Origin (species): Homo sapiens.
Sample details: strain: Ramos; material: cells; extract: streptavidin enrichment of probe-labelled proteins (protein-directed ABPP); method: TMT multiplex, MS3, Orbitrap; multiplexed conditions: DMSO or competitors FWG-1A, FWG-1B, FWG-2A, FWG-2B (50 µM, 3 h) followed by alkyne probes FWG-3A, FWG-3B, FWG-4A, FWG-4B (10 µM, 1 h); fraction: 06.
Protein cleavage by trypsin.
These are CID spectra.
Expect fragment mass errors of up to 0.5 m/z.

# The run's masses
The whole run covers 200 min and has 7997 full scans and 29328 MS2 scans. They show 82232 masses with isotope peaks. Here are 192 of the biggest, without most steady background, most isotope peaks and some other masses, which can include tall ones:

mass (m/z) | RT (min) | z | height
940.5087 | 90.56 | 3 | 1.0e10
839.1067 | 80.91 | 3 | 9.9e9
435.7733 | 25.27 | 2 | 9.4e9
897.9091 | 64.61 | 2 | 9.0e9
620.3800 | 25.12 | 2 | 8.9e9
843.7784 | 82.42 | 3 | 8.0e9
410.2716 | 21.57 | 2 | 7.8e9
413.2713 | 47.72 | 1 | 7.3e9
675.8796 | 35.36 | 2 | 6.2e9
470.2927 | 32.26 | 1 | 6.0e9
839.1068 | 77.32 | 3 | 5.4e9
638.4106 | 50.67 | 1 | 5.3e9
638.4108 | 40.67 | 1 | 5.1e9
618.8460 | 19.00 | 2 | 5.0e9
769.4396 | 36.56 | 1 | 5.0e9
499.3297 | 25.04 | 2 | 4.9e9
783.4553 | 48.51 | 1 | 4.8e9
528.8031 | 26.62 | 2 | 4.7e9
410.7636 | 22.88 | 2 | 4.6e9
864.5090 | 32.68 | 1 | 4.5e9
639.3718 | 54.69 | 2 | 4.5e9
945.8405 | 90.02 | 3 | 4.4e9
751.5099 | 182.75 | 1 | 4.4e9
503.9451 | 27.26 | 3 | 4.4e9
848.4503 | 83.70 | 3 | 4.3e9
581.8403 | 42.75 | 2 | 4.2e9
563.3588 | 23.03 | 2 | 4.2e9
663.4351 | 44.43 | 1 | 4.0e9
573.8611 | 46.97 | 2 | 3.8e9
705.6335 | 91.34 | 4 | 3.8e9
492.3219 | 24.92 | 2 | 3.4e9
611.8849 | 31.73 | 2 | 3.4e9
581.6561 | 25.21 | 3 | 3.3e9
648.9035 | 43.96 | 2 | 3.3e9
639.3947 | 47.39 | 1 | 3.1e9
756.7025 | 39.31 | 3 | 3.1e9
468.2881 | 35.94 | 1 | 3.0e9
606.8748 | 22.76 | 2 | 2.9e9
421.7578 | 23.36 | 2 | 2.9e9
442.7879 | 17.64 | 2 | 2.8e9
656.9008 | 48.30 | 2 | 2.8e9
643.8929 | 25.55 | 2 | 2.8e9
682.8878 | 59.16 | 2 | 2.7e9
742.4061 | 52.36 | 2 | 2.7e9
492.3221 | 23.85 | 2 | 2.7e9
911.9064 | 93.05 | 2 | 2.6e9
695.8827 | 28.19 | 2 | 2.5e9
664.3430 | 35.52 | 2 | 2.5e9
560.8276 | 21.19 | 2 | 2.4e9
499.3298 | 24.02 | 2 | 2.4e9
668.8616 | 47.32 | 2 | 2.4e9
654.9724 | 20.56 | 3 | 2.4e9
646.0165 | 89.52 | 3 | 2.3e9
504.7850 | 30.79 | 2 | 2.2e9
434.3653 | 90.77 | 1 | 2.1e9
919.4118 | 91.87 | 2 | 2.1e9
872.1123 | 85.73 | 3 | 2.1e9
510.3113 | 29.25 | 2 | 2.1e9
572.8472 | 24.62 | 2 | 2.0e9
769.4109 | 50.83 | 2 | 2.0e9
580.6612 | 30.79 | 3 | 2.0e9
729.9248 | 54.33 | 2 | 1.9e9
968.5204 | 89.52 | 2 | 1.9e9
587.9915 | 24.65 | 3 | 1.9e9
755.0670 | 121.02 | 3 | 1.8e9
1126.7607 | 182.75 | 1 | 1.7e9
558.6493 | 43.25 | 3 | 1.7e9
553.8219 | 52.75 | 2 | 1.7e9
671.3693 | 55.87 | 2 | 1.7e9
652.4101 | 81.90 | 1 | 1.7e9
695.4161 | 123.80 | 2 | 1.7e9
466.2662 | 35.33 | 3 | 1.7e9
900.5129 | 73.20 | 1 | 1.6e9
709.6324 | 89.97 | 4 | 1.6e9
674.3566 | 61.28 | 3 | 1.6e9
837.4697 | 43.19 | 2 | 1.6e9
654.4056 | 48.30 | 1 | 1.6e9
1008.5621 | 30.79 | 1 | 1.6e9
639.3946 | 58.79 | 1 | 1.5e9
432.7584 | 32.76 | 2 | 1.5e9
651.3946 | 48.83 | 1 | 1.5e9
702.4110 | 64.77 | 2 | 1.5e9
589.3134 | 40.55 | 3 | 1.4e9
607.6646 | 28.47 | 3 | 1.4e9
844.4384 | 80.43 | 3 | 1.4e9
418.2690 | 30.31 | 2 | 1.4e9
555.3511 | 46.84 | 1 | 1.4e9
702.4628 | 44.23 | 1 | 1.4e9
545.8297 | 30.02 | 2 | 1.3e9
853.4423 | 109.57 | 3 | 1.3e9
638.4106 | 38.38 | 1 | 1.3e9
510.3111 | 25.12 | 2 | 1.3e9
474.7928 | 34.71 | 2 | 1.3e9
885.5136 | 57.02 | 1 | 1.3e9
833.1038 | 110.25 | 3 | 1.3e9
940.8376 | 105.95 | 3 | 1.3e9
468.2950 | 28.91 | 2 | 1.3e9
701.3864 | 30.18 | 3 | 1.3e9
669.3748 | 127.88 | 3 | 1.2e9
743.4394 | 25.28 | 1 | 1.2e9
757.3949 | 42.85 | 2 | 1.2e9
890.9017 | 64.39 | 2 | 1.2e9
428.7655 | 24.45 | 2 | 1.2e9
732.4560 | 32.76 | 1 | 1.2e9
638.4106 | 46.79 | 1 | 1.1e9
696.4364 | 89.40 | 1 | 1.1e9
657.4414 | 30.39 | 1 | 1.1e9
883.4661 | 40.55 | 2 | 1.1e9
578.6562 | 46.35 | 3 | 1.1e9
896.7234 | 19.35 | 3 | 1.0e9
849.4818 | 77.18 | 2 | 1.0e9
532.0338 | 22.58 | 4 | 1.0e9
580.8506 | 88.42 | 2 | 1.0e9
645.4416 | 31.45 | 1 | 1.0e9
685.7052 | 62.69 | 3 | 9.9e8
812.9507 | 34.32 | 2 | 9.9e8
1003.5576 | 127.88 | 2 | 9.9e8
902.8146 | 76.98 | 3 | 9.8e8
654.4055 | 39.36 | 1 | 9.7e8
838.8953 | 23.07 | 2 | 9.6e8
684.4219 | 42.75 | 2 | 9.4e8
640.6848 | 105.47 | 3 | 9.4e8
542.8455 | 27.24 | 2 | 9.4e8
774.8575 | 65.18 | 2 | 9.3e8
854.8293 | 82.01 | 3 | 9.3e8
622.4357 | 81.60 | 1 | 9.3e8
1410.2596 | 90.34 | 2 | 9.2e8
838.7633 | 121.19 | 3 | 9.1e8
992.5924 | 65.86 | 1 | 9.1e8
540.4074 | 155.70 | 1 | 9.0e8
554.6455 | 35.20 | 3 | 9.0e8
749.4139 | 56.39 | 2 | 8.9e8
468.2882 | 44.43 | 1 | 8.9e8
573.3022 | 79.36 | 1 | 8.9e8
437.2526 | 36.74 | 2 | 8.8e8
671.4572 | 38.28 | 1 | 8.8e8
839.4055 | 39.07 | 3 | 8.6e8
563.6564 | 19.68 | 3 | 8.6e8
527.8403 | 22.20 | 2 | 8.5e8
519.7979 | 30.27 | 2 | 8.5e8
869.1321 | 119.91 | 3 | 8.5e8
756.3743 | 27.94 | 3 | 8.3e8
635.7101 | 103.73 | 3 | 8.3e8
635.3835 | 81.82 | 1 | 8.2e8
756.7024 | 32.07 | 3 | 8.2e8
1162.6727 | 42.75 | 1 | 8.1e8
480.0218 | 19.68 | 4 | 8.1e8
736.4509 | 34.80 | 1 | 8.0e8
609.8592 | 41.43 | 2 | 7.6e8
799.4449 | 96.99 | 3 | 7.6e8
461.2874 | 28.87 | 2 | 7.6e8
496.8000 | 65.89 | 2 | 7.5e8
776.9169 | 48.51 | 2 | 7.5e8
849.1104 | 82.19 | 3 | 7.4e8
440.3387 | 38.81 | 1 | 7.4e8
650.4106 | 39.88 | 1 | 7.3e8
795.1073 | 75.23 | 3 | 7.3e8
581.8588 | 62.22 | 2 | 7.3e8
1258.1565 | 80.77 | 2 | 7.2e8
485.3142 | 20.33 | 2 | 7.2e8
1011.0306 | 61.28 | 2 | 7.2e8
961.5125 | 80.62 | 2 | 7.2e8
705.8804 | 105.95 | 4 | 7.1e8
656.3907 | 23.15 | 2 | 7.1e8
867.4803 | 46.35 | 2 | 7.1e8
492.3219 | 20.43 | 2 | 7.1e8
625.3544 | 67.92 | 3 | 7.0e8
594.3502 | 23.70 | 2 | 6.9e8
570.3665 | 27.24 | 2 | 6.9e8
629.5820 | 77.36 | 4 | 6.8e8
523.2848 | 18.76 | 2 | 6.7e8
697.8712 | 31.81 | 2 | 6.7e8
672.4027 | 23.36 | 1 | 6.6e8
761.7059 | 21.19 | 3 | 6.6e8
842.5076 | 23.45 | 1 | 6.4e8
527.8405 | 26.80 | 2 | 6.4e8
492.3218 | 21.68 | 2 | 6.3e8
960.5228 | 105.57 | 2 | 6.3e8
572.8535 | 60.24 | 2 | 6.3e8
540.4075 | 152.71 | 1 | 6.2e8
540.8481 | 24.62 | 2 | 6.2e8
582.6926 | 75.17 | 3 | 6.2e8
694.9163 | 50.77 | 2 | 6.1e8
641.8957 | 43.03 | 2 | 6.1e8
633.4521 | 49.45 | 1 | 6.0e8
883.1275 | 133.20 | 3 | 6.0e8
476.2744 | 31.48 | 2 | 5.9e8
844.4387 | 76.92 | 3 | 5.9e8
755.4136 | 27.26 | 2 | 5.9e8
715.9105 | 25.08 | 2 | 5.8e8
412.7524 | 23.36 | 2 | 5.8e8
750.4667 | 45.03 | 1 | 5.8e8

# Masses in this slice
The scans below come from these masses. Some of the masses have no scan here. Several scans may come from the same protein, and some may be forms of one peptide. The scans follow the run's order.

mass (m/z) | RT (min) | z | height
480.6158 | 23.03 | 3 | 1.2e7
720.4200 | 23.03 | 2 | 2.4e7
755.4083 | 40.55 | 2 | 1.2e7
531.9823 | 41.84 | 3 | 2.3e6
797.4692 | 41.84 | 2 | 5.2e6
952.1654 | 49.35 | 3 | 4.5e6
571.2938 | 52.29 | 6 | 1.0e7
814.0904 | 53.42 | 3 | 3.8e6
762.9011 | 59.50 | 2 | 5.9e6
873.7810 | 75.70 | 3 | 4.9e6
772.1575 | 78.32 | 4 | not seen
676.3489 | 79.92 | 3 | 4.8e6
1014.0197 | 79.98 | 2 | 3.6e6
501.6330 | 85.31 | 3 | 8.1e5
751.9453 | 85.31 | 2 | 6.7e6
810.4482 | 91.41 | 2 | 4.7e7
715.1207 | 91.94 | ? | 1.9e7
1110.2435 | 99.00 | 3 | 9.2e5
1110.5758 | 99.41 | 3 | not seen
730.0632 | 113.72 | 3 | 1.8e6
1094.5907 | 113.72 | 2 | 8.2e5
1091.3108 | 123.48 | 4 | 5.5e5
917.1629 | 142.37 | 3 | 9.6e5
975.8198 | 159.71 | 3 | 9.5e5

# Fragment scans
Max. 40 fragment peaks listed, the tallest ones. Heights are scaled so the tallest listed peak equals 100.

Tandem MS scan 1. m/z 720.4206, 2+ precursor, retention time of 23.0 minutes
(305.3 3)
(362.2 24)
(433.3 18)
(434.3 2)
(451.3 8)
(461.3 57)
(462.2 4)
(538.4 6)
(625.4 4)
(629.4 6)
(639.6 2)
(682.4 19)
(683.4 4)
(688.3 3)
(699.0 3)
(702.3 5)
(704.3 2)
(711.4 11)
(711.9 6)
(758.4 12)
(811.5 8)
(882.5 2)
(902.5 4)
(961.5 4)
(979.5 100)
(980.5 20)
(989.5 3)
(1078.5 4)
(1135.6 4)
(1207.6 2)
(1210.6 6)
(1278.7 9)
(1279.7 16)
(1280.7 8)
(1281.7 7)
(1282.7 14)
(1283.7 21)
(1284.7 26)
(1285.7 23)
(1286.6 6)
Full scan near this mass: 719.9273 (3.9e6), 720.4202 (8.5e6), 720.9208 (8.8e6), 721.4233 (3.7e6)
Hits:
1. (tmtpro)-GVPAEGSSK(tmtpro) (prob. 99%)
Source protein: Uncharacterized protein C15orf39 (C15orf39, Q6ZRI6)
Fragment matches: 451.3 y(1), 538.4 y(2), 625.4 y(3), 682.4 y(4), 811.5 y(5), 882.5 y(6), 979.5 y(7), 1078.5 y(8), 362.2 b(1), 461.3 b(2), 629.4 b(4), 758.4 b(5), 902.5 b(7), 989.5 b(8), 433.3 a(2) or y(1)-H2O, 711.4 prec-H2O^2+, 462.2 b(2) iso1, 683.4 y(4) iso1, 980.5 y(7) iso1

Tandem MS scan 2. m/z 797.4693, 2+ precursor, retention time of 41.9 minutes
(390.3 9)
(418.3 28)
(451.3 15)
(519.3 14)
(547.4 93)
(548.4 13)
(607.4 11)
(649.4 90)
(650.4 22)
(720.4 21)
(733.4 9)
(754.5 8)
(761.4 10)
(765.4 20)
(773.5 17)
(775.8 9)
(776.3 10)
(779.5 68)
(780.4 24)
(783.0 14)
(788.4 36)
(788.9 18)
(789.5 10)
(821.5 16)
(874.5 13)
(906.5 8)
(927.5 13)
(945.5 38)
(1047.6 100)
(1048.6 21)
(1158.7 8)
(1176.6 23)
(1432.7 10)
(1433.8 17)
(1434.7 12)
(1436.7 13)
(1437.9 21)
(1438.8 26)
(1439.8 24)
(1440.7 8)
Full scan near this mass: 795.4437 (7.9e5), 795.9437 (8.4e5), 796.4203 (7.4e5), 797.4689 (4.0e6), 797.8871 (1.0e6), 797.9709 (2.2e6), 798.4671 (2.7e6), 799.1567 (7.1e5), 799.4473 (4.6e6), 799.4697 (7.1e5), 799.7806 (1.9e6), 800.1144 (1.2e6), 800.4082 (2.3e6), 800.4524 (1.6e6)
Hits:
1. (tmtpro)-LEPETAPTK(tmtpro) (prob. 99%)
Source protein: Protein PRR14L (PRR14L, Q5THK1)
Fragment matches: 451.3 y(1), 649.4 y(3), 720.4 y(4), 821.5 y(5), 1047.6 y(7), 1176.6 y(8), 418.3 b(1), 547.4 b(2), 773.5 b(4), 874.5 b(5), 945.5 b(6), 1158.7 y(8)-H2O, 927.5 b(6)-H2O, 390.3 a(1), 519.3 a(2), 788.4 prec-H2O^2+, 548.4 b(2) iso1, 650.4 y(3) iso1, 1048.6 y(7) iso1

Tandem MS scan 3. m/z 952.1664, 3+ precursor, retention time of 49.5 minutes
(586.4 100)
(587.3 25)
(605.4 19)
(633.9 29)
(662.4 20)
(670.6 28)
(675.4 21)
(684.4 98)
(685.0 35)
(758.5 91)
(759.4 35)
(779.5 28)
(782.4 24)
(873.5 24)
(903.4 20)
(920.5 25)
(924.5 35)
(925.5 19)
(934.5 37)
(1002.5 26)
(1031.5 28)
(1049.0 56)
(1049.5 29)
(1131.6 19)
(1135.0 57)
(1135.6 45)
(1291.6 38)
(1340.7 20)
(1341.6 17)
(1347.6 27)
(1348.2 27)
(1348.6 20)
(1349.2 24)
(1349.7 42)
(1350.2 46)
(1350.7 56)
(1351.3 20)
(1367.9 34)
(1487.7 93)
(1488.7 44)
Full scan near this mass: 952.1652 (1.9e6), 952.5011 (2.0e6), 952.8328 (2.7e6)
Hits:
1. (tmtpro)-K(tmtpro)GVSQTGTPVC(cam)EEDGDAGLGIR (prob. 90%)
Source protein: TP53-binding protein 1 (TP53BP1, Q12888)
Fragment matches: 586.4 y(6), 758.5 y(8), 873.5 y(9), 1002.5 y(10), 1131.6 y(11), 1291.6 y(12), 1487.7 y(14), 605.4 b(6)^2+, 633.9 b(7)^2+, 1367.9 b(8), 782.4 b(10)^2+, 1049.0 b(14)^2+, 1135.0 b(16)^2+, 1340.7 b(21)^2+, 684.4 b(8)^2+ or y(7)-NH3, 587.3 y(6) iso1, 759.4 y(8) iso1, 1488.7 y(14) iso1

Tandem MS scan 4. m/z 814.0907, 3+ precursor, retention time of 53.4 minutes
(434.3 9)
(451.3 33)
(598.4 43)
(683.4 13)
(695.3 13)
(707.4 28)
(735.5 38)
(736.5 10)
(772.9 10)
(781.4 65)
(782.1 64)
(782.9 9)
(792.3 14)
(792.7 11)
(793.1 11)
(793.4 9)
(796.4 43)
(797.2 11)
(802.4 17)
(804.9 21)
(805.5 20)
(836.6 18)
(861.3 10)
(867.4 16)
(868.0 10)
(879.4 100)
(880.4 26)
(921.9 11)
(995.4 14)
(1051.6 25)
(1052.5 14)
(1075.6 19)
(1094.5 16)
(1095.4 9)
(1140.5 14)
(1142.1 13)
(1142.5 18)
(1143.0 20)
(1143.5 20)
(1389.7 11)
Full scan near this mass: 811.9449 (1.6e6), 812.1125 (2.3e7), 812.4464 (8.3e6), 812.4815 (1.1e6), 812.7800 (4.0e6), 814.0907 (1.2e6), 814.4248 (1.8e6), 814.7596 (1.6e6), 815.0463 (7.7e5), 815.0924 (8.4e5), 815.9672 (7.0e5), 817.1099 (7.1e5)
Hits:
1. (tmtpro)-ETGDGDPVSNISQTHFK(tmtpro) (prob. 99%)
Source protein: Protein PRR14L (PRR14L, Q5THK1)
Fragment matches: 451.3 y(1), 598.4 y(2), 735.5 y(3), 836.6 y(4), 1051.6 y(6), 683.4 y(9)^2+, 781.4 y(11)^2+, 867.4 y(13)^2+, 434.3 b(1), 707.4 b(4), 879.4 b(6), 1075.6 b(8), 1389.7 b(11), 695.3 b(11)^2+, 921.9 b(15)^2+, 736.5 y(3) iso1, 880.4 b(6) iso1, 1052.5 y(6) iso1

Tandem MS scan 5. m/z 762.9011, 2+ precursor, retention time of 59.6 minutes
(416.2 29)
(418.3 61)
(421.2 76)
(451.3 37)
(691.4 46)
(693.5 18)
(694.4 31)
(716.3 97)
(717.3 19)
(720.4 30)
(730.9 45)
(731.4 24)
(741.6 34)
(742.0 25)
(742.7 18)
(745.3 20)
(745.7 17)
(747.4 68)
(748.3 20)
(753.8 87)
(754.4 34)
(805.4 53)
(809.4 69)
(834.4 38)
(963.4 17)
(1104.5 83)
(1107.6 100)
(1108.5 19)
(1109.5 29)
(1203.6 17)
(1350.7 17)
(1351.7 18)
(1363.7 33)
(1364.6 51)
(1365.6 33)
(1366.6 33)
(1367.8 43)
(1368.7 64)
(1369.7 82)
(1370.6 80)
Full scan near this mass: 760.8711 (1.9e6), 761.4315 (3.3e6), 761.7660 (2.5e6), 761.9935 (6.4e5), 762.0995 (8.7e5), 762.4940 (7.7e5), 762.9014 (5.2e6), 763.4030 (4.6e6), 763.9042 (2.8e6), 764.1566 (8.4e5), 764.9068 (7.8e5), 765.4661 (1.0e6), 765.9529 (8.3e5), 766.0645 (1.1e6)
Hits:
1. (tmtpro)-IGSENPSDVFR (prob. 99%)
Source protein: Ubiquitin carboxyl-terminal hydrolase 13 (USP13, Q92995)
Fragment matches: 421.2 y(3), 720.4 y(6), 834.4 y(7), 963.4 y(8), 1107.6 y(10), 418.3 b(1), 691.4 b(4), 805.4 b(5), 1104.5 b(8), 1203.6 b(9), 1350.7 b(10), 753.8 prec-H2O^2+, 1108.5 y(10) iso1, 1351.7 b(10) iso1

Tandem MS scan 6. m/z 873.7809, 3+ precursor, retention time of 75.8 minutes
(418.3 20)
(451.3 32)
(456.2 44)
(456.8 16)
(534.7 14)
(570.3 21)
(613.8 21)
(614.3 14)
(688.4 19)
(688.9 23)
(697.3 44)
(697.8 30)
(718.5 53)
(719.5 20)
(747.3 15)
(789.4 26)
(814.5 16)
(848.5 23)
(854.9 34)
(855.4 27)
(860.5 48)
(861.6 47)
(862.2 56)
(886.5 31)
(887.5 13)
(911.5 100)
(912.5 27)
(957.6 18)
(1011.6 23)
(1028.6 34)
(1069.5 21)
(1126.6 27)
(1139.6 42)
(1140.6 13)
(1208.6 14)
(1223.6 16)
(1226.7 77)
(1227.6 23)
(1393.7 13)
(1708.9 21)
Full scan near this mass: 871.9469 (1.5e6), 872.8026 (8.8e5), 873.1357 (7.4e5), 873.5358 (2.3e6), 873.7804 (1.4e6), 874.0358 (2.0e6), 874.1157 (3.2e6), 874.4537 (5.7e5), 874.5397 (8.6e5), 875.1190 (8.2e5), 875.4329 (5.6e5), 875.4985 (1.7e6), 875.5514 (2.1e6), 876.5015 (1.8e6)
Hits:
1. (tmtpro)-DDLSLYGASPGLGGTPPSQNNVR (prob. 90%)
Source protein: Uncharacterized protein C15orf39 (C15orf39, Q6ZRI6)
Fragment matches: 814.5 y(7), 911.5 y(8), 456.2 y(8)^2+, 1069.5 y(10), 1126.6 y(11), 1393.7 y(14), 697.3 y(14)^2+, 886.5 y(18)^2+, 848.5 b(5), 1011.6 b(6), 1139.6 b(8), 570.3 b(8)^2+, 1226.7 b(9), 747.3 b(12)^2+, 1708.9 b(15), 854.9 b(15)^2+, 1223.6 b(22)^2+, 688.4 y(14)-H2O^2+, 1208.6 b(9)-H2O, 912.5 y(8) iso1, 1140.6 b(8) iso1, 1227.6 b(9) iso1

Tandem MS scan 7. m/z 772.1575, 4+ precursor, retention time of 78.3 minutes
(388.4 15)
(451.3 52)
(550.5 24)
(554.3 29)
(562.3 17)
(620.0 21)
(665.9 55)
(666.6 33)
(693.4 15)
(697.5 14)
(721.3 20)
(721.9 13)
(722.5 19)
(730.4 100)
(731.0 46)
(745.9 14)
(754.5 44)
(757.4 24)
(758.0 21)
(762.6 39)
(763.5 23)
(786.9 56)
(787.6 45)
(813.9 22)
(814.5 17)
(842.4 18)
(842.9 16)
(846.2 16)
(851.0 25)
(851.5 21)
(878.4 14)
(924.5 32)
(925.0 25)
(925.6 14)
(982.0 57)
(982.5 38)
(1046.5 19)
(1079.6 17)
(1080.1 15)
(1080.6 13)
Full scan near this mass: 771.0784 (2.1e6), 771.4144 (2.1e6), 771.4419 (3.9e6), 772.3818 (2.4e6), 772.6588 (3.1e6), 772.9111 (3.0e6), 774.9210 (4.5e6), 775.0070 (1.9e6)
Hits:
1. IDDFK(tmtpro)AEDFQIEGYNPHPTIK(tmtpro) (prob. 99%)
Source protein: Thymidylate synthase (TYMS, P04818)
Fragment matches: 451.3 y(1), 762.6 y(4), 730.4 y(10)^2+, 786.9 y(11)^2+, 851.0 y(12)^2+, 924.5 y(13)^2+, 982.0 y(14)^2+, 1046.5 y(15)^2+, 620.0 b(8)^2+, 693.4 b(9)^2+, 757.4 b(10)^2+, 813.9 b(11)^2+, 878.4 b(12)^2+, 665.9 y(9)^2+ or y(3), 763.5 y(4) iso1

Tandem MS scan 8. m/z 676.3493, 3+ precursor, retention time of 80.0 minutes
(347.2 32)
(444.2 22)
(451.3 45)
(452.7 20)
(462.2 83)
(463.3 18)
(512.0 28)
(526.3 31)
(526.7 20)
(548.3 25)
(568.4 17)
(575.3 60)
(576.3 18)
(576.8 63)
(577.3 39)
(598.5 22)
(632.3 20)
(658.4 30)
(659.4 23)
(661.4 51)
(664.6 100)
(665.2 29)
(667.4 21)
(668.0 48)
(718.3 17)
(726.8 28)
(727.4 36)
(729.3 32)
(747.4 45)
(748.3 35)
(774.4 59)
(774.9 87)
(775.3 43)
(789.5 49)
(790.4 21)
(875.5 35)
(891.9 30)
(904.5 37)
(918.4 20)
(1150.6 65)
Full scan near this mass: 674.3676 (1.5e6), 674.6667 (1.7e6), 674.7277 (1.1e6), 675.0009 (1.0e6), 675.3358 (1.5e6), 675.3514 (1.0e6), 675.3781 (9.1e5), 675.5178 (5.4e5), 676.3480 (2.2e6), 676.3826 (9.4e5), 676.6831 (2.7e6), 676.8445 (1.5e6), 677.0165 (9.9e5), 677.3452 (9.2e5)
Hits:
1. (tmtpro)-QDIQDFTQATLDTAR (prob. 99%)
Source protein: Capping protein, Arp2/3 and myosin-I linker protein 2 (CARMIL2, Q6F5E8)
Fragment matches: 347.2 y(3), 462.2 y(4), 575.3 y(5), 747.4 y(7), 875.5 y(8), 548.3 b(2), 661.4 b(3), 789.5 b(4), 904.5 b(5), 452.7 b(5)^2+, 576.8 b(7)^2+, 727.4 b(10)^2+, 891.9 b(13)^2+, 444.2 y(4)-H2O, 658.4 y(6)-H2O, 667.4 b(9)-H2O^2+, 774.4 b(11)-H2O^2+, 718.3 b(10)-H2O^2+ or b(10)-NH3^2+, 463.3 y(4) iso1, 576.3 y(5) iso1, 790.4 b(4) iso1

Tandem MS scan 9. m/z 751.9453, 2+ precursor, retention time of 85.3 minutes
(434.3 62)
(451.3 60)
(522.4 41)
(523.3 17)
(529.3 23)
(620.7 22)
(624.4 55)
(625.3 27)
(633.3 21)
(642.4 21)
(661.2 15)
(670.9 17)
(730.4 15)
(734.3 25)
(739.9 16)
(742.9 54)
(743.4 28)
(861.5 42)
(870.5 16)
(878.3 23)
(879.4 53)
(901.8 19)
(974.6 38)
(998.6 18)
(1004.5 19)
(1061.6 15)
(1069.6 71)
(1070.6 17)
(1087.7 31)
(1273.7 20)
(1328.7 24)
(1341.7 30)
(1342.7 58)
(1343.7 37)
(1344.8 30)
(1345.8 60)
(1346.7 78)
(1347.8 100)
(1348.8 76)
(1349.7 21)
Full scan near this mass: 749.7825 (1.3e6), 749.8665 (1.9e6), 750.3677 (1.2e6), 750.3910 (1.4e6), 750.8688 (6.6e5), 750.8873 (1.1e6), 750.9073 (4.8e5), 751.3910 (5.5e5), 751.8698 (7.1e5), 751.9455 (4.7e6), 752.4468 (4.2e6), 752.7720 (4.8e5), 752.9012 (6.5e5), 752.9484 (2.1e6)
Hits:
1. (tmtpro)-EAQDIILQLR (prob. 99%)
Source protein: Shugoshin 1 (SGO1, Q5FBB7)
Fragment matches: 529.3 y(4), 642.4 y(5), 870.5 y(7), 998.6 y(8), 1069.6 y(9), 434.3 b(1), 633.3 b(3), 861.5 b(5), 974.6 b(6), 1087.7 b(7), 1328.7 b(9), 730.4 b(4)-H2O, 742.9 prec-H2O^2+

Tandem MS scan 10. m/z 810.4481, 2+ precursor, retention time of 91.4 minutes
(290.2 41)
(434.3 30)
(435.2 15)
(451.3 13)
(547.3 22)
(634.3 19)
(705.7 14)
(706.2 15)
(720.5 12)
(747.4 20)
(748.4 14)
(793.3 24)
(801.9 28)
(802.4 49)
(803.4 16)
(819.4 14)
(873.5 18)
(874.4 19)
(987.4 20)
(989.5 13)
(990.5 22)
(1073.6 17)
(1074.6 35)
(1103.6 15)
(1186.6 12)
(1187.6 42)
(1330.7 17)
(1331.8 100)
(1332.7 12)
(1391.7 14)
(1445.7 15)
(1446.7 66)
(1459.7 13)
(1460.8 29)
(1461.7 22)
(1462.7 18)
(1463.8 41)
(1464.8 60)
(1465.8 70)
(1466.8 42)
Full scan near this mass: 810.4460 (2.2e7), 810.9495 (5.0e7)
Hits:
1. (tmtpro)-ELSLAGNLLDDR (prob. 99%)
Source protein: Capping protein, Arp2/3 and myosin-I linker protein 2 (CARMIL2, Q6F5E8)
Fragment matches: 290.2 y(2), 802.4 y(7), 873.5 y(8), 1073.6 y(10), 1186.6 y(11), 434.3 b(1), 547.3 b(2), 634.3 b(3), 747.4 b(4), 989.5 b(7), 1330.7 b(10), 1445.7 b(11), 803.4 y(7) iso1

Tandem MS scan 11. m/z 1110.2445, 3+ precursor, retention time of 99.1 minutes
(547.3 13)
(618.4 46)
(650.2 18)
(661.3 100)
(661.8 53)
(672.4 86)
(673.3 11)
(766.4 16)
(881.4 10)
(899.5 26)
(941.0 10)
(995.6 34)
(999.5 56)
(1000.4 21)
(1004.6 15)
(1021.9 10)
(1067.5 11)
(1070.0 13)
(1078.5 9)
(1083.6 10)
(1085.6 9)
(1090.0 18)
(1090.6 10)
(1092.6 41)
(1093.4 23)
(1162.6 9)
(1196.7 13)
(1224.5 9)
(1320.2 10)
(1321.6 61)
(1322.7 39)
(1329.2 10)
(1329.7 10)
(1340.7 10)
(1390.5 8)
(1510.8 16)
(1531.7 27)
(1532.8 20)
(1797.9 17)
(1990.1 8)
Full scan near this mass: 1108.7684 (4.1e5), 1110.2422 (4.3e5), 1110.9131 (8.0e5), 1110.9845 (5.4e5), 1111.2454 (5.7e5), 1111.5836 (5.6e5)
Hits:
1. (tmtpro)-LEAPPSPSLGSGLGTEPLPPQPTEPSSPER (prob. 90%)
Source protein: Capping protein, Arp2/3 and myosin-I linker protein 2 (CARMIL2, Q6F5E8)
Fragment matches: 672.4 y(6), 999.5 y(9), 1224.5 y(11), 1321.6 y(12), 661.3 y(12)^2+, 1531.7 y(14), 766.4 y(14)^2+, 1067.5 y(21)^2+, 547.3 b(2), 618.4 b(3), 899.5 b(6), 1083.6 b(8), 1196.7 b(9), 1340.7 b(11), 1510.8 b(13), 1797.9 b(16), 1004.6 b(18)^2+, 1329.7 b(24)^2+, 1990.1 b(18)-H2O, 1092.6 b(20)-H2O^2+, 1320.2 b(24)-H2O^2+, 881.4 y(16)^2+ or b(6)-H2O, 673.3 y(6) iso1, 1000.4 y(9) iso1, 1322.7 y(12) iso1, 1532.8 y(14) iso1

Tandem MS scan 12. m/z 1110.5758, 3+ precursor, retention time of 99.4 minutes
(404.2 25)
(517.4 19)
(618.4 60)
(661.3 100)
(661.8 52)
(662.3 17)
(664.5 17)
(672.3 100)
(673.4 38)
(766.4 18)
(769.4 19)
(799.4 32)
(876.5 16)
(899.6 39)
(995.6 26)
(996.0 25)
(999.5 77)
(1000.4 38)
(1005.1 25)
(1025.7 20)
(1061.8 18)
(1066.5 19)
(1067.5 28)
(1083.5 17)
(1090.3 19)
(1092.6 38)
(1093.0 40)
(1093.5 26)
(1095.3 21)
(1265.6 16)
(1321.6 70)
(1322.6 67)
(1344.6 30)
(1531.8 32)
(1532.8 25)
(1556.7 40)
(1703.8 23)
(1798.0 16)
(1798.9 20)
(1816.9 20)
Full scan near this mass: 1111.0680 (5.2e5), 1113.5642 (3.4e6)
Hits:
1. (tmtpro)-LEAPPSPSLGSGLGTEPLPPQPTEPSSPER via the M+1 peak (prob. 65%)
2. anything else (prob. 35%)
Source protein: Capping protein, Arp2/3 and myosin-I linker protein 2 (CARMIL2, Q6F5E8), if the peptide is right
Fragment matches: 672.3 y(6), 999.5 y(9), 1321.6 y(12), 661.3 y(12)^2+, 1531.8 y(14), 766.4 y(14)^2+, 1067.5 y(21)^2+, 618.4 b(3), 1083.5 b(8), 1798.0 b(16), 1092.6 b(20)-H2O^2+, 899.6 b(6) or b(16)^2+, 996.0 b(18)-H2O^2+ or b(18)-NH3^2+, 673.4 y(6) iso1, 1000.4 y(9) iso1, 1322.6 y(12) iso1, 1532.8 y(14) iso1, 1798.9 b(16) iso1

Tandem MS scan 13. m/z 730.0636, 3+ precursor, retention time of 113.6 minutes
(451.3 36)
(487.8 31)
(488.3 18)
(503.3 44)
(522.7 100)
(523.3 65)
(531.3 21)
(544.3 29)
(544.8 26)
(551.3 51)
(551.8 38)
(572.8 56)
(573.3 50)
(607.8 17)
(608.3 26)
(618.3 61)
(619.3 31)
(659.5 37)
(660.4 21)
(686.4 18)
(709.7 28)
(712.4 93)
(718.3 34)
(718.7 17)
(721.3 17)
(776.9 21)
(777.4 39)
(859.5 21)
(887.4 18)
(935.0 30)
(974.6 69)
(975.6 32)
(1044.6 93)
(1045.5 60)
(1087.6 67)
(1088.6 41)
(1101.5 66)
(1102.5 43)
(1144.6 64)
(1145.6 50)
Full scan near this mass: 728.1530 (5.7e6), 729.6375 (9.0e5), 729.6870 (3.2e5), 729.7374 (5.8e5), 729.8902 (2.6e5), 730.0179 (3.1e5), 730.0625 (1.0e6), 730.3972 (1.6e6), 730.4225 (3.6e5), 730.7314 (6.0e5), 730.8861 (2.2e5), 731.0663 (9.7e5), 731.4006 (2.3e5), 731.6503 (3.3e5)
Hits:
1. (tmtpro)-LLQAEDLGPDTLDSLQR (prob. 99%)
Source protein: AP-5 complex subunit zeta-1 (AP5Z1, O43299)
Fragment matches: 503.3 y(4), 618.3 y(5), 1044.6 y(9), 522.7 y(9)^2+, 1101.5 y(10), 551.3 y(10)^2+, 608.3 y(11)^2+, 531.3 b(2), 659.5 b(3), 859.5 b(5), 974.6 b(6), 1087.6 b(7), 544.3 b(7)^2+, 1144.6 b(8), 572.8 b(8)^2+, 887.4 b(14)^2+, 776.9 b(12)-H2O^2+, 935.0 b(15)-H2O^2+ or b(15)-NH3^2+, 619.3 y(5) iso1, 660.4 b(3) iso1, 975.6 b(6) iso1, 1045.5 y(9) iso1, 1088.6 b(7) iso1, 1102.5 y(10) iso1, 1145.6 b(8) iso1

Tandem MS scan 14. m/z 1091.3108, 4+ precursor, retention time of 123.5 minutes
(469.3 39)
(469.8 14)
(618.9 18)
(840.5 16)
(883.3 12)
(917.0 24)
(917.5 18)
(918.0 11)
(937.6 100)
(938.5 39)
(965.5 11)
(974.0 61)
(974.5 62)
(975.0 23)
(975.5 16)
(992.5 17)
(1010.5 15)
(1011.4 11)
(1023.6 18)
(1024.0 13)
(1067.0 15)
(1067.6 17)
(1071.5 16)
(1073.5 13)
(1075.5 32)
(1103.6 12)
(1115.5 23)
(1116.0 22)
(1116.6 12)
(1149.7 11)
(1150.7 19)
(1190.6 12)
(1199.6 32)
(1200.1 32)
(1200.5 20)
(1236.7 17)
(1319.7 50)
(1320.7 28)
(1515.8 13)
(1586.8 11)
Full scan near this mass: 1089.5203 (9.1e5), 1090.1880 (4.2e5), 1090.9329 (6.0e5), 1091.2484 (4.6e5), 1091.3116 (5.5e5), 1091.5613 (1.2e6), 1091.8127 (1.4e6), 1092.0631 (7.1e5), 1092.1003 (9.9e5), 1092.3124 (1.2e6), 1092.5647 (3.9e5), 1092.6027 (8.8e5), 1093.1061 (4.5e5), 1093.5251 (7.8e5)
Hits:
1. (tmtpro)-DLTGVNAQSEPVASGWELASVNPEPVSSPTTPPEYK(tmtpro) (prob. 90%)
Source protein: Cerebellar degeneration-related protein 2 (CDR2, Q01850)
Fragment matches: 840.5 y(4), 937.6 y(5), 469.3 y(5)^2+, 1236.7 y(8), 618.9 y(8)^2+, 917.0 y(14)^2+, 974.0 y(15)^2+, 1067.0 y(17)^2+, 1103.6 b(8), 1190.6 b(9), 1319.7 b(10), 1515.8 b(12), 1115.5 b(19)^2+, 1199.6 b(21)-H2O^2+, 1023.6 y(16)^2+ or b(17)^2+, 1586.8 b(13) or y(27)^2+, 938.5 y(5) iso1, 1320.7 b(10) iso1

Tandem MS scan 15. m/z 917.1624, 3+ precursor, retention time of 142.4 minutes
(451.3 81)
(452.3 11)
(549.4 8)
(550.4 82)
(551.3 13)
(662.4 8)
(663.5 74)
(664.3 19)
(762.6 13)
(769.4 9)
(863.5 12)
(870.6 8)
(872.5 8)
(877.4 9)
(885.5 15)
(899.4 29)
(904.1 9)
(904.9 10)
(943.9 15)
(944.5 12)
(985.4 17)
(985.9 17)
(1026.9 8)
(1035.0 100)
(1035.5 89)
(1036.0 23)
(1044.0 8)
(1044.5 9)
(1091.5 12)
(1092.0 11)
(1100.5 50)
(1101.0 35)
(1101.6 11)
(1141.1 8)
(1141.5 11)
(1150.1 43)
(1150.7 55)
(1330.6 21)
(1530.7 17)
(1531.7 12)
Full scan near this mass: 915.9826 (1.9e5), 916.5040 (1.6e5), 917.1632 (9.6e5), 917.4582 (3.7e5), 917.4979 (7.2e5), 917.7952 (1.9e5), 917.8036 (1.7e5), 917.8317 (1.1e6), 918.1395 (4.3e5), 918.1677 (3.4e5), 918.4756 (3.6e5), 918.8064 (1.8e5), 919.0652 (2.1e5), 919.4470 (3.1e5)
Hits:
1. SQVLDDEDSNNITVGSLVTVLVK(tmtpro) (prob. 90%)
Source protein: Translocation protein SEC63 homolog (SEC63, Q9UGP8)
Fragment matches: 451.3 y(1), 550.4 y(2), 663.5 y(3), 762.6 y(4), 863.5 y(5), 1330.6 b(12), 1530.7 b(14), 943.9 b(18)^2+, 1044.5 b(20)^2+, 1100.5 b(21)^2+, 1150.1 b(22)^2+, 985.4 b(19)-H2O^2+, 1035.0 b(20)-H2O^2+, 1091.5 b(21)-H2O^2+, 1141.1 b(22)-H2O^2+, 885.5 b(17)-H2O^2+ or b(8)-NH3, 452.3 y(1) iso1, 551.3 y(2) iso1, 664.3 y(3) iso1, 1531.7 b(14) iso1

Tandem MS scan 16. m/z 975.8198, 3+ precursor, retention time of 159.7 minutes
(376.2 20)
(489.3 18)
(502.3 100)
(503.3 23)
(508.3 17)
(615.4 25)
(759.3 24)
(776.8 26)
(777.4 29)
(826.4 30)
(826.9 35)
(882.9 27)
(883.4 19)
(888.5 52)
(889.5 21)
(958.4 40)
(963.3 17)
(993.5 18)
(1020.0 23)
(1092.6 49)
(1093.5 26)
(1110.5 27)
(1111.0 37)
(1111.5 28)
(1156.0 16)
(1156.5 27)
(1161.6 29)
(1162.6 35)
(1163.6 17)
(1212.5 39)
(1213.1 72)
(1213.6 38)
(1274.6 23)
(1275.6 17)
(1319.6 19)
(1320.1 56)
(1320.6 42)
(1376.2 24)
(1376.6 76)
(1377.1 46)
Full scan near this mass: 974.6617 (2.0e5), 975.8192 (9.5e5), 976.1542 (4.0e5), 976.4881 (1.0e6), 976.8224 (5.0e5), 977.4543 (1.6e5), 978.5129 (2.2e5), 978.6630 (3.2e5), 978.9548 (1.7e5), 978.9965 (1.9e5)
Hits:
1. (tmtpro)-ALSC(cam)QEVTDDEVLDASC(cam)LLDVLR (prob. 90%)
Source protein: Ubiquitin carboxyl-terminal hydrolase 30 (USP30, Q70CQ3)
Fragment matches: 502.3 y(4), 615.4 y(5), 888.5 y(7), 1161.6 y(10), 1274.6 y(11), 376.2 b(1), 489.3 b(2), 993.5 b(6), 1092.6 b(7), 777.4 b(11)^2+, 826.9 b(12)^2+, 882.9 b(13)^2+, 1020.0 b(16)^2+, 1156.5 b(18)^2+, 1213.1 b(19)^2+, 1320.1 b(21)^2+, 1376.6 b(22)^2+, 503.3 y(4) iso1, 889.5 y(7) iso1, 1093.5 b(7) iso1

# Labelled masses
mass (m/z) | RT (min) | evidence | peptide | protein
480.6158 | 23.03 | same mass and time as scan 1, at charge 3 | (tmtpro)-GVPAEGSSK(tmtpro) | C15orf39
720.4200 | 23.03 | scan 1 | (tmtpro)-GVPAEGSSK(tmtpro) | C15orf39
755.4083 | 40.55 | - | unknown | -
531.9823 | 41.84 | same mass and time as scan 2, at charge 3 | (tmtpro)-LEPETAPTK(tmtpro) | PRR14L
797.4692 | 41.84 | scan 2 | (tmtpro)-LEPETAPTK(tmtpro) | PRR14L
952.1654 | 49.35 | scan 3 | (tmtpro)-K(tmtpro)GVSQTGTPVC(cam)EEDGDAGLGIR | TP53BP1
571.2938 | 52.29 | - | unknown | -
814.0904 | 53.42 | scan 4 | (tmtpro)-ETGDGDPVSNISQTHFK(tmtpro) | PRR14L
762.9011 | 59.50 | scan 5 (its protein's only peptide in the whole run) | (tmtpro)-IGSENPSDVFR | USP13 (rests on one peptide)
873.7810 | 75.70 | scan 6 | (tmtpro)-DDLSLYGASPGLGGTPPSQNNVR | C15orf39
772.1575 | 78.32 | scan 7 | IDDFK(tmtpro)AEDFQIEGYNPHPTIK(tmtpro) | TYMS
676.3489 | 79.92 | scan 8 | (tmtpro)-QDIQDFTQATLDTAR | CARMIL2
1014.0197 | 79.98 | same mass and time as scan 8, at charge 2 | (tmtpro)-QDIQDFTQATLDTAR | CARMIL2
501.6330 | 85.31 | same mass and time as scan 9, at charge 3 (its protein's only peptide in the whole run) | (tmtpro)-EAQDIILQLR | SGO1 (rests on one peptide)
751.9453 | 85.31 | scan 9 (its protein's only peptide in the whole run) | (tmtpro)-EAQDIILQLR | SGO1 (rests on one peptide)
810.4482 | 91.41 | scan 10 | (tmtpro)-ELSLAGNLLDDR | CARMIL2
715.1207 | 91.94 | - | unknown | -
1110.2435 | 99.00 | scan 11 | (tmtpro)-LEAPPSPSLGSGLGTEPLPPQPTEPSSPER | CARMIL2
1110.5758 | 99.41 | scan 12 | (tmtpro)-LEAPPSPSLGSGLGTEPLPPQPTEPSSPER via the M+1 peak (uncertain) | CARMIL2, if the peptide is right
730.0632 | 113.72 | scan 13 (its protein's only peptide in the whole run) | (tmtpro)-LLQAEDLGPDTLDSLQR | AP5Z1 (rests on one peptide)
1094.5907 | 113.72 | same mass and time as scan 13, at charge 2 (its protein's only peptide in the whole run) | (tmtpro)-LLQAEDLGPDTLDSLQR | AP5Z1 (rests on one peptide)
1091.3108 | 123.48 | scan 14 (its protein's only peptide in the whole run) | (tmtpro)-DLTGVNAQSEPVASGWELASVNPEPVSSPTTPPEYK(tmtpro) | CDR2 (rests on one peptide)
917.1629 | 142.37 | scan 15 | SQVLDDEDSNNITVGSLVTVLVK(tmtpro) | SEC63
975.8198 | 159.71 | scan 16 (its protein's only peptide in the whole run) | (tmtpro)-ALSC(cam)QEVTDDEVLDASC(cam)LLDVLR | USP30 (rests on one peptide)

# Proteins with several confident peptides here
- Scans 1 and 6: 2 peptides of Uncharacterized protein C15orf39 (C15orf39, Q6ZRI6). These scans cover residues 193-201 and 383-405 of its 1047 residues.
- Scans 2 and 4: 2 peptides of Protein PRR14L (PRR14L, Q5THK1). These scans cover residues 1362-1378 and 1576-1584 of its 2151 residues.
- Scans 8, 10 and 11: 3 peptides of Capping protein, Arp2/3 and myosin-I linker protein 2 (CARMIL2, Q6F5E8). These scans cover residues 279-290, 806-820 and 1390-1419 of its 1435 residues. Scan 12 may belong here too.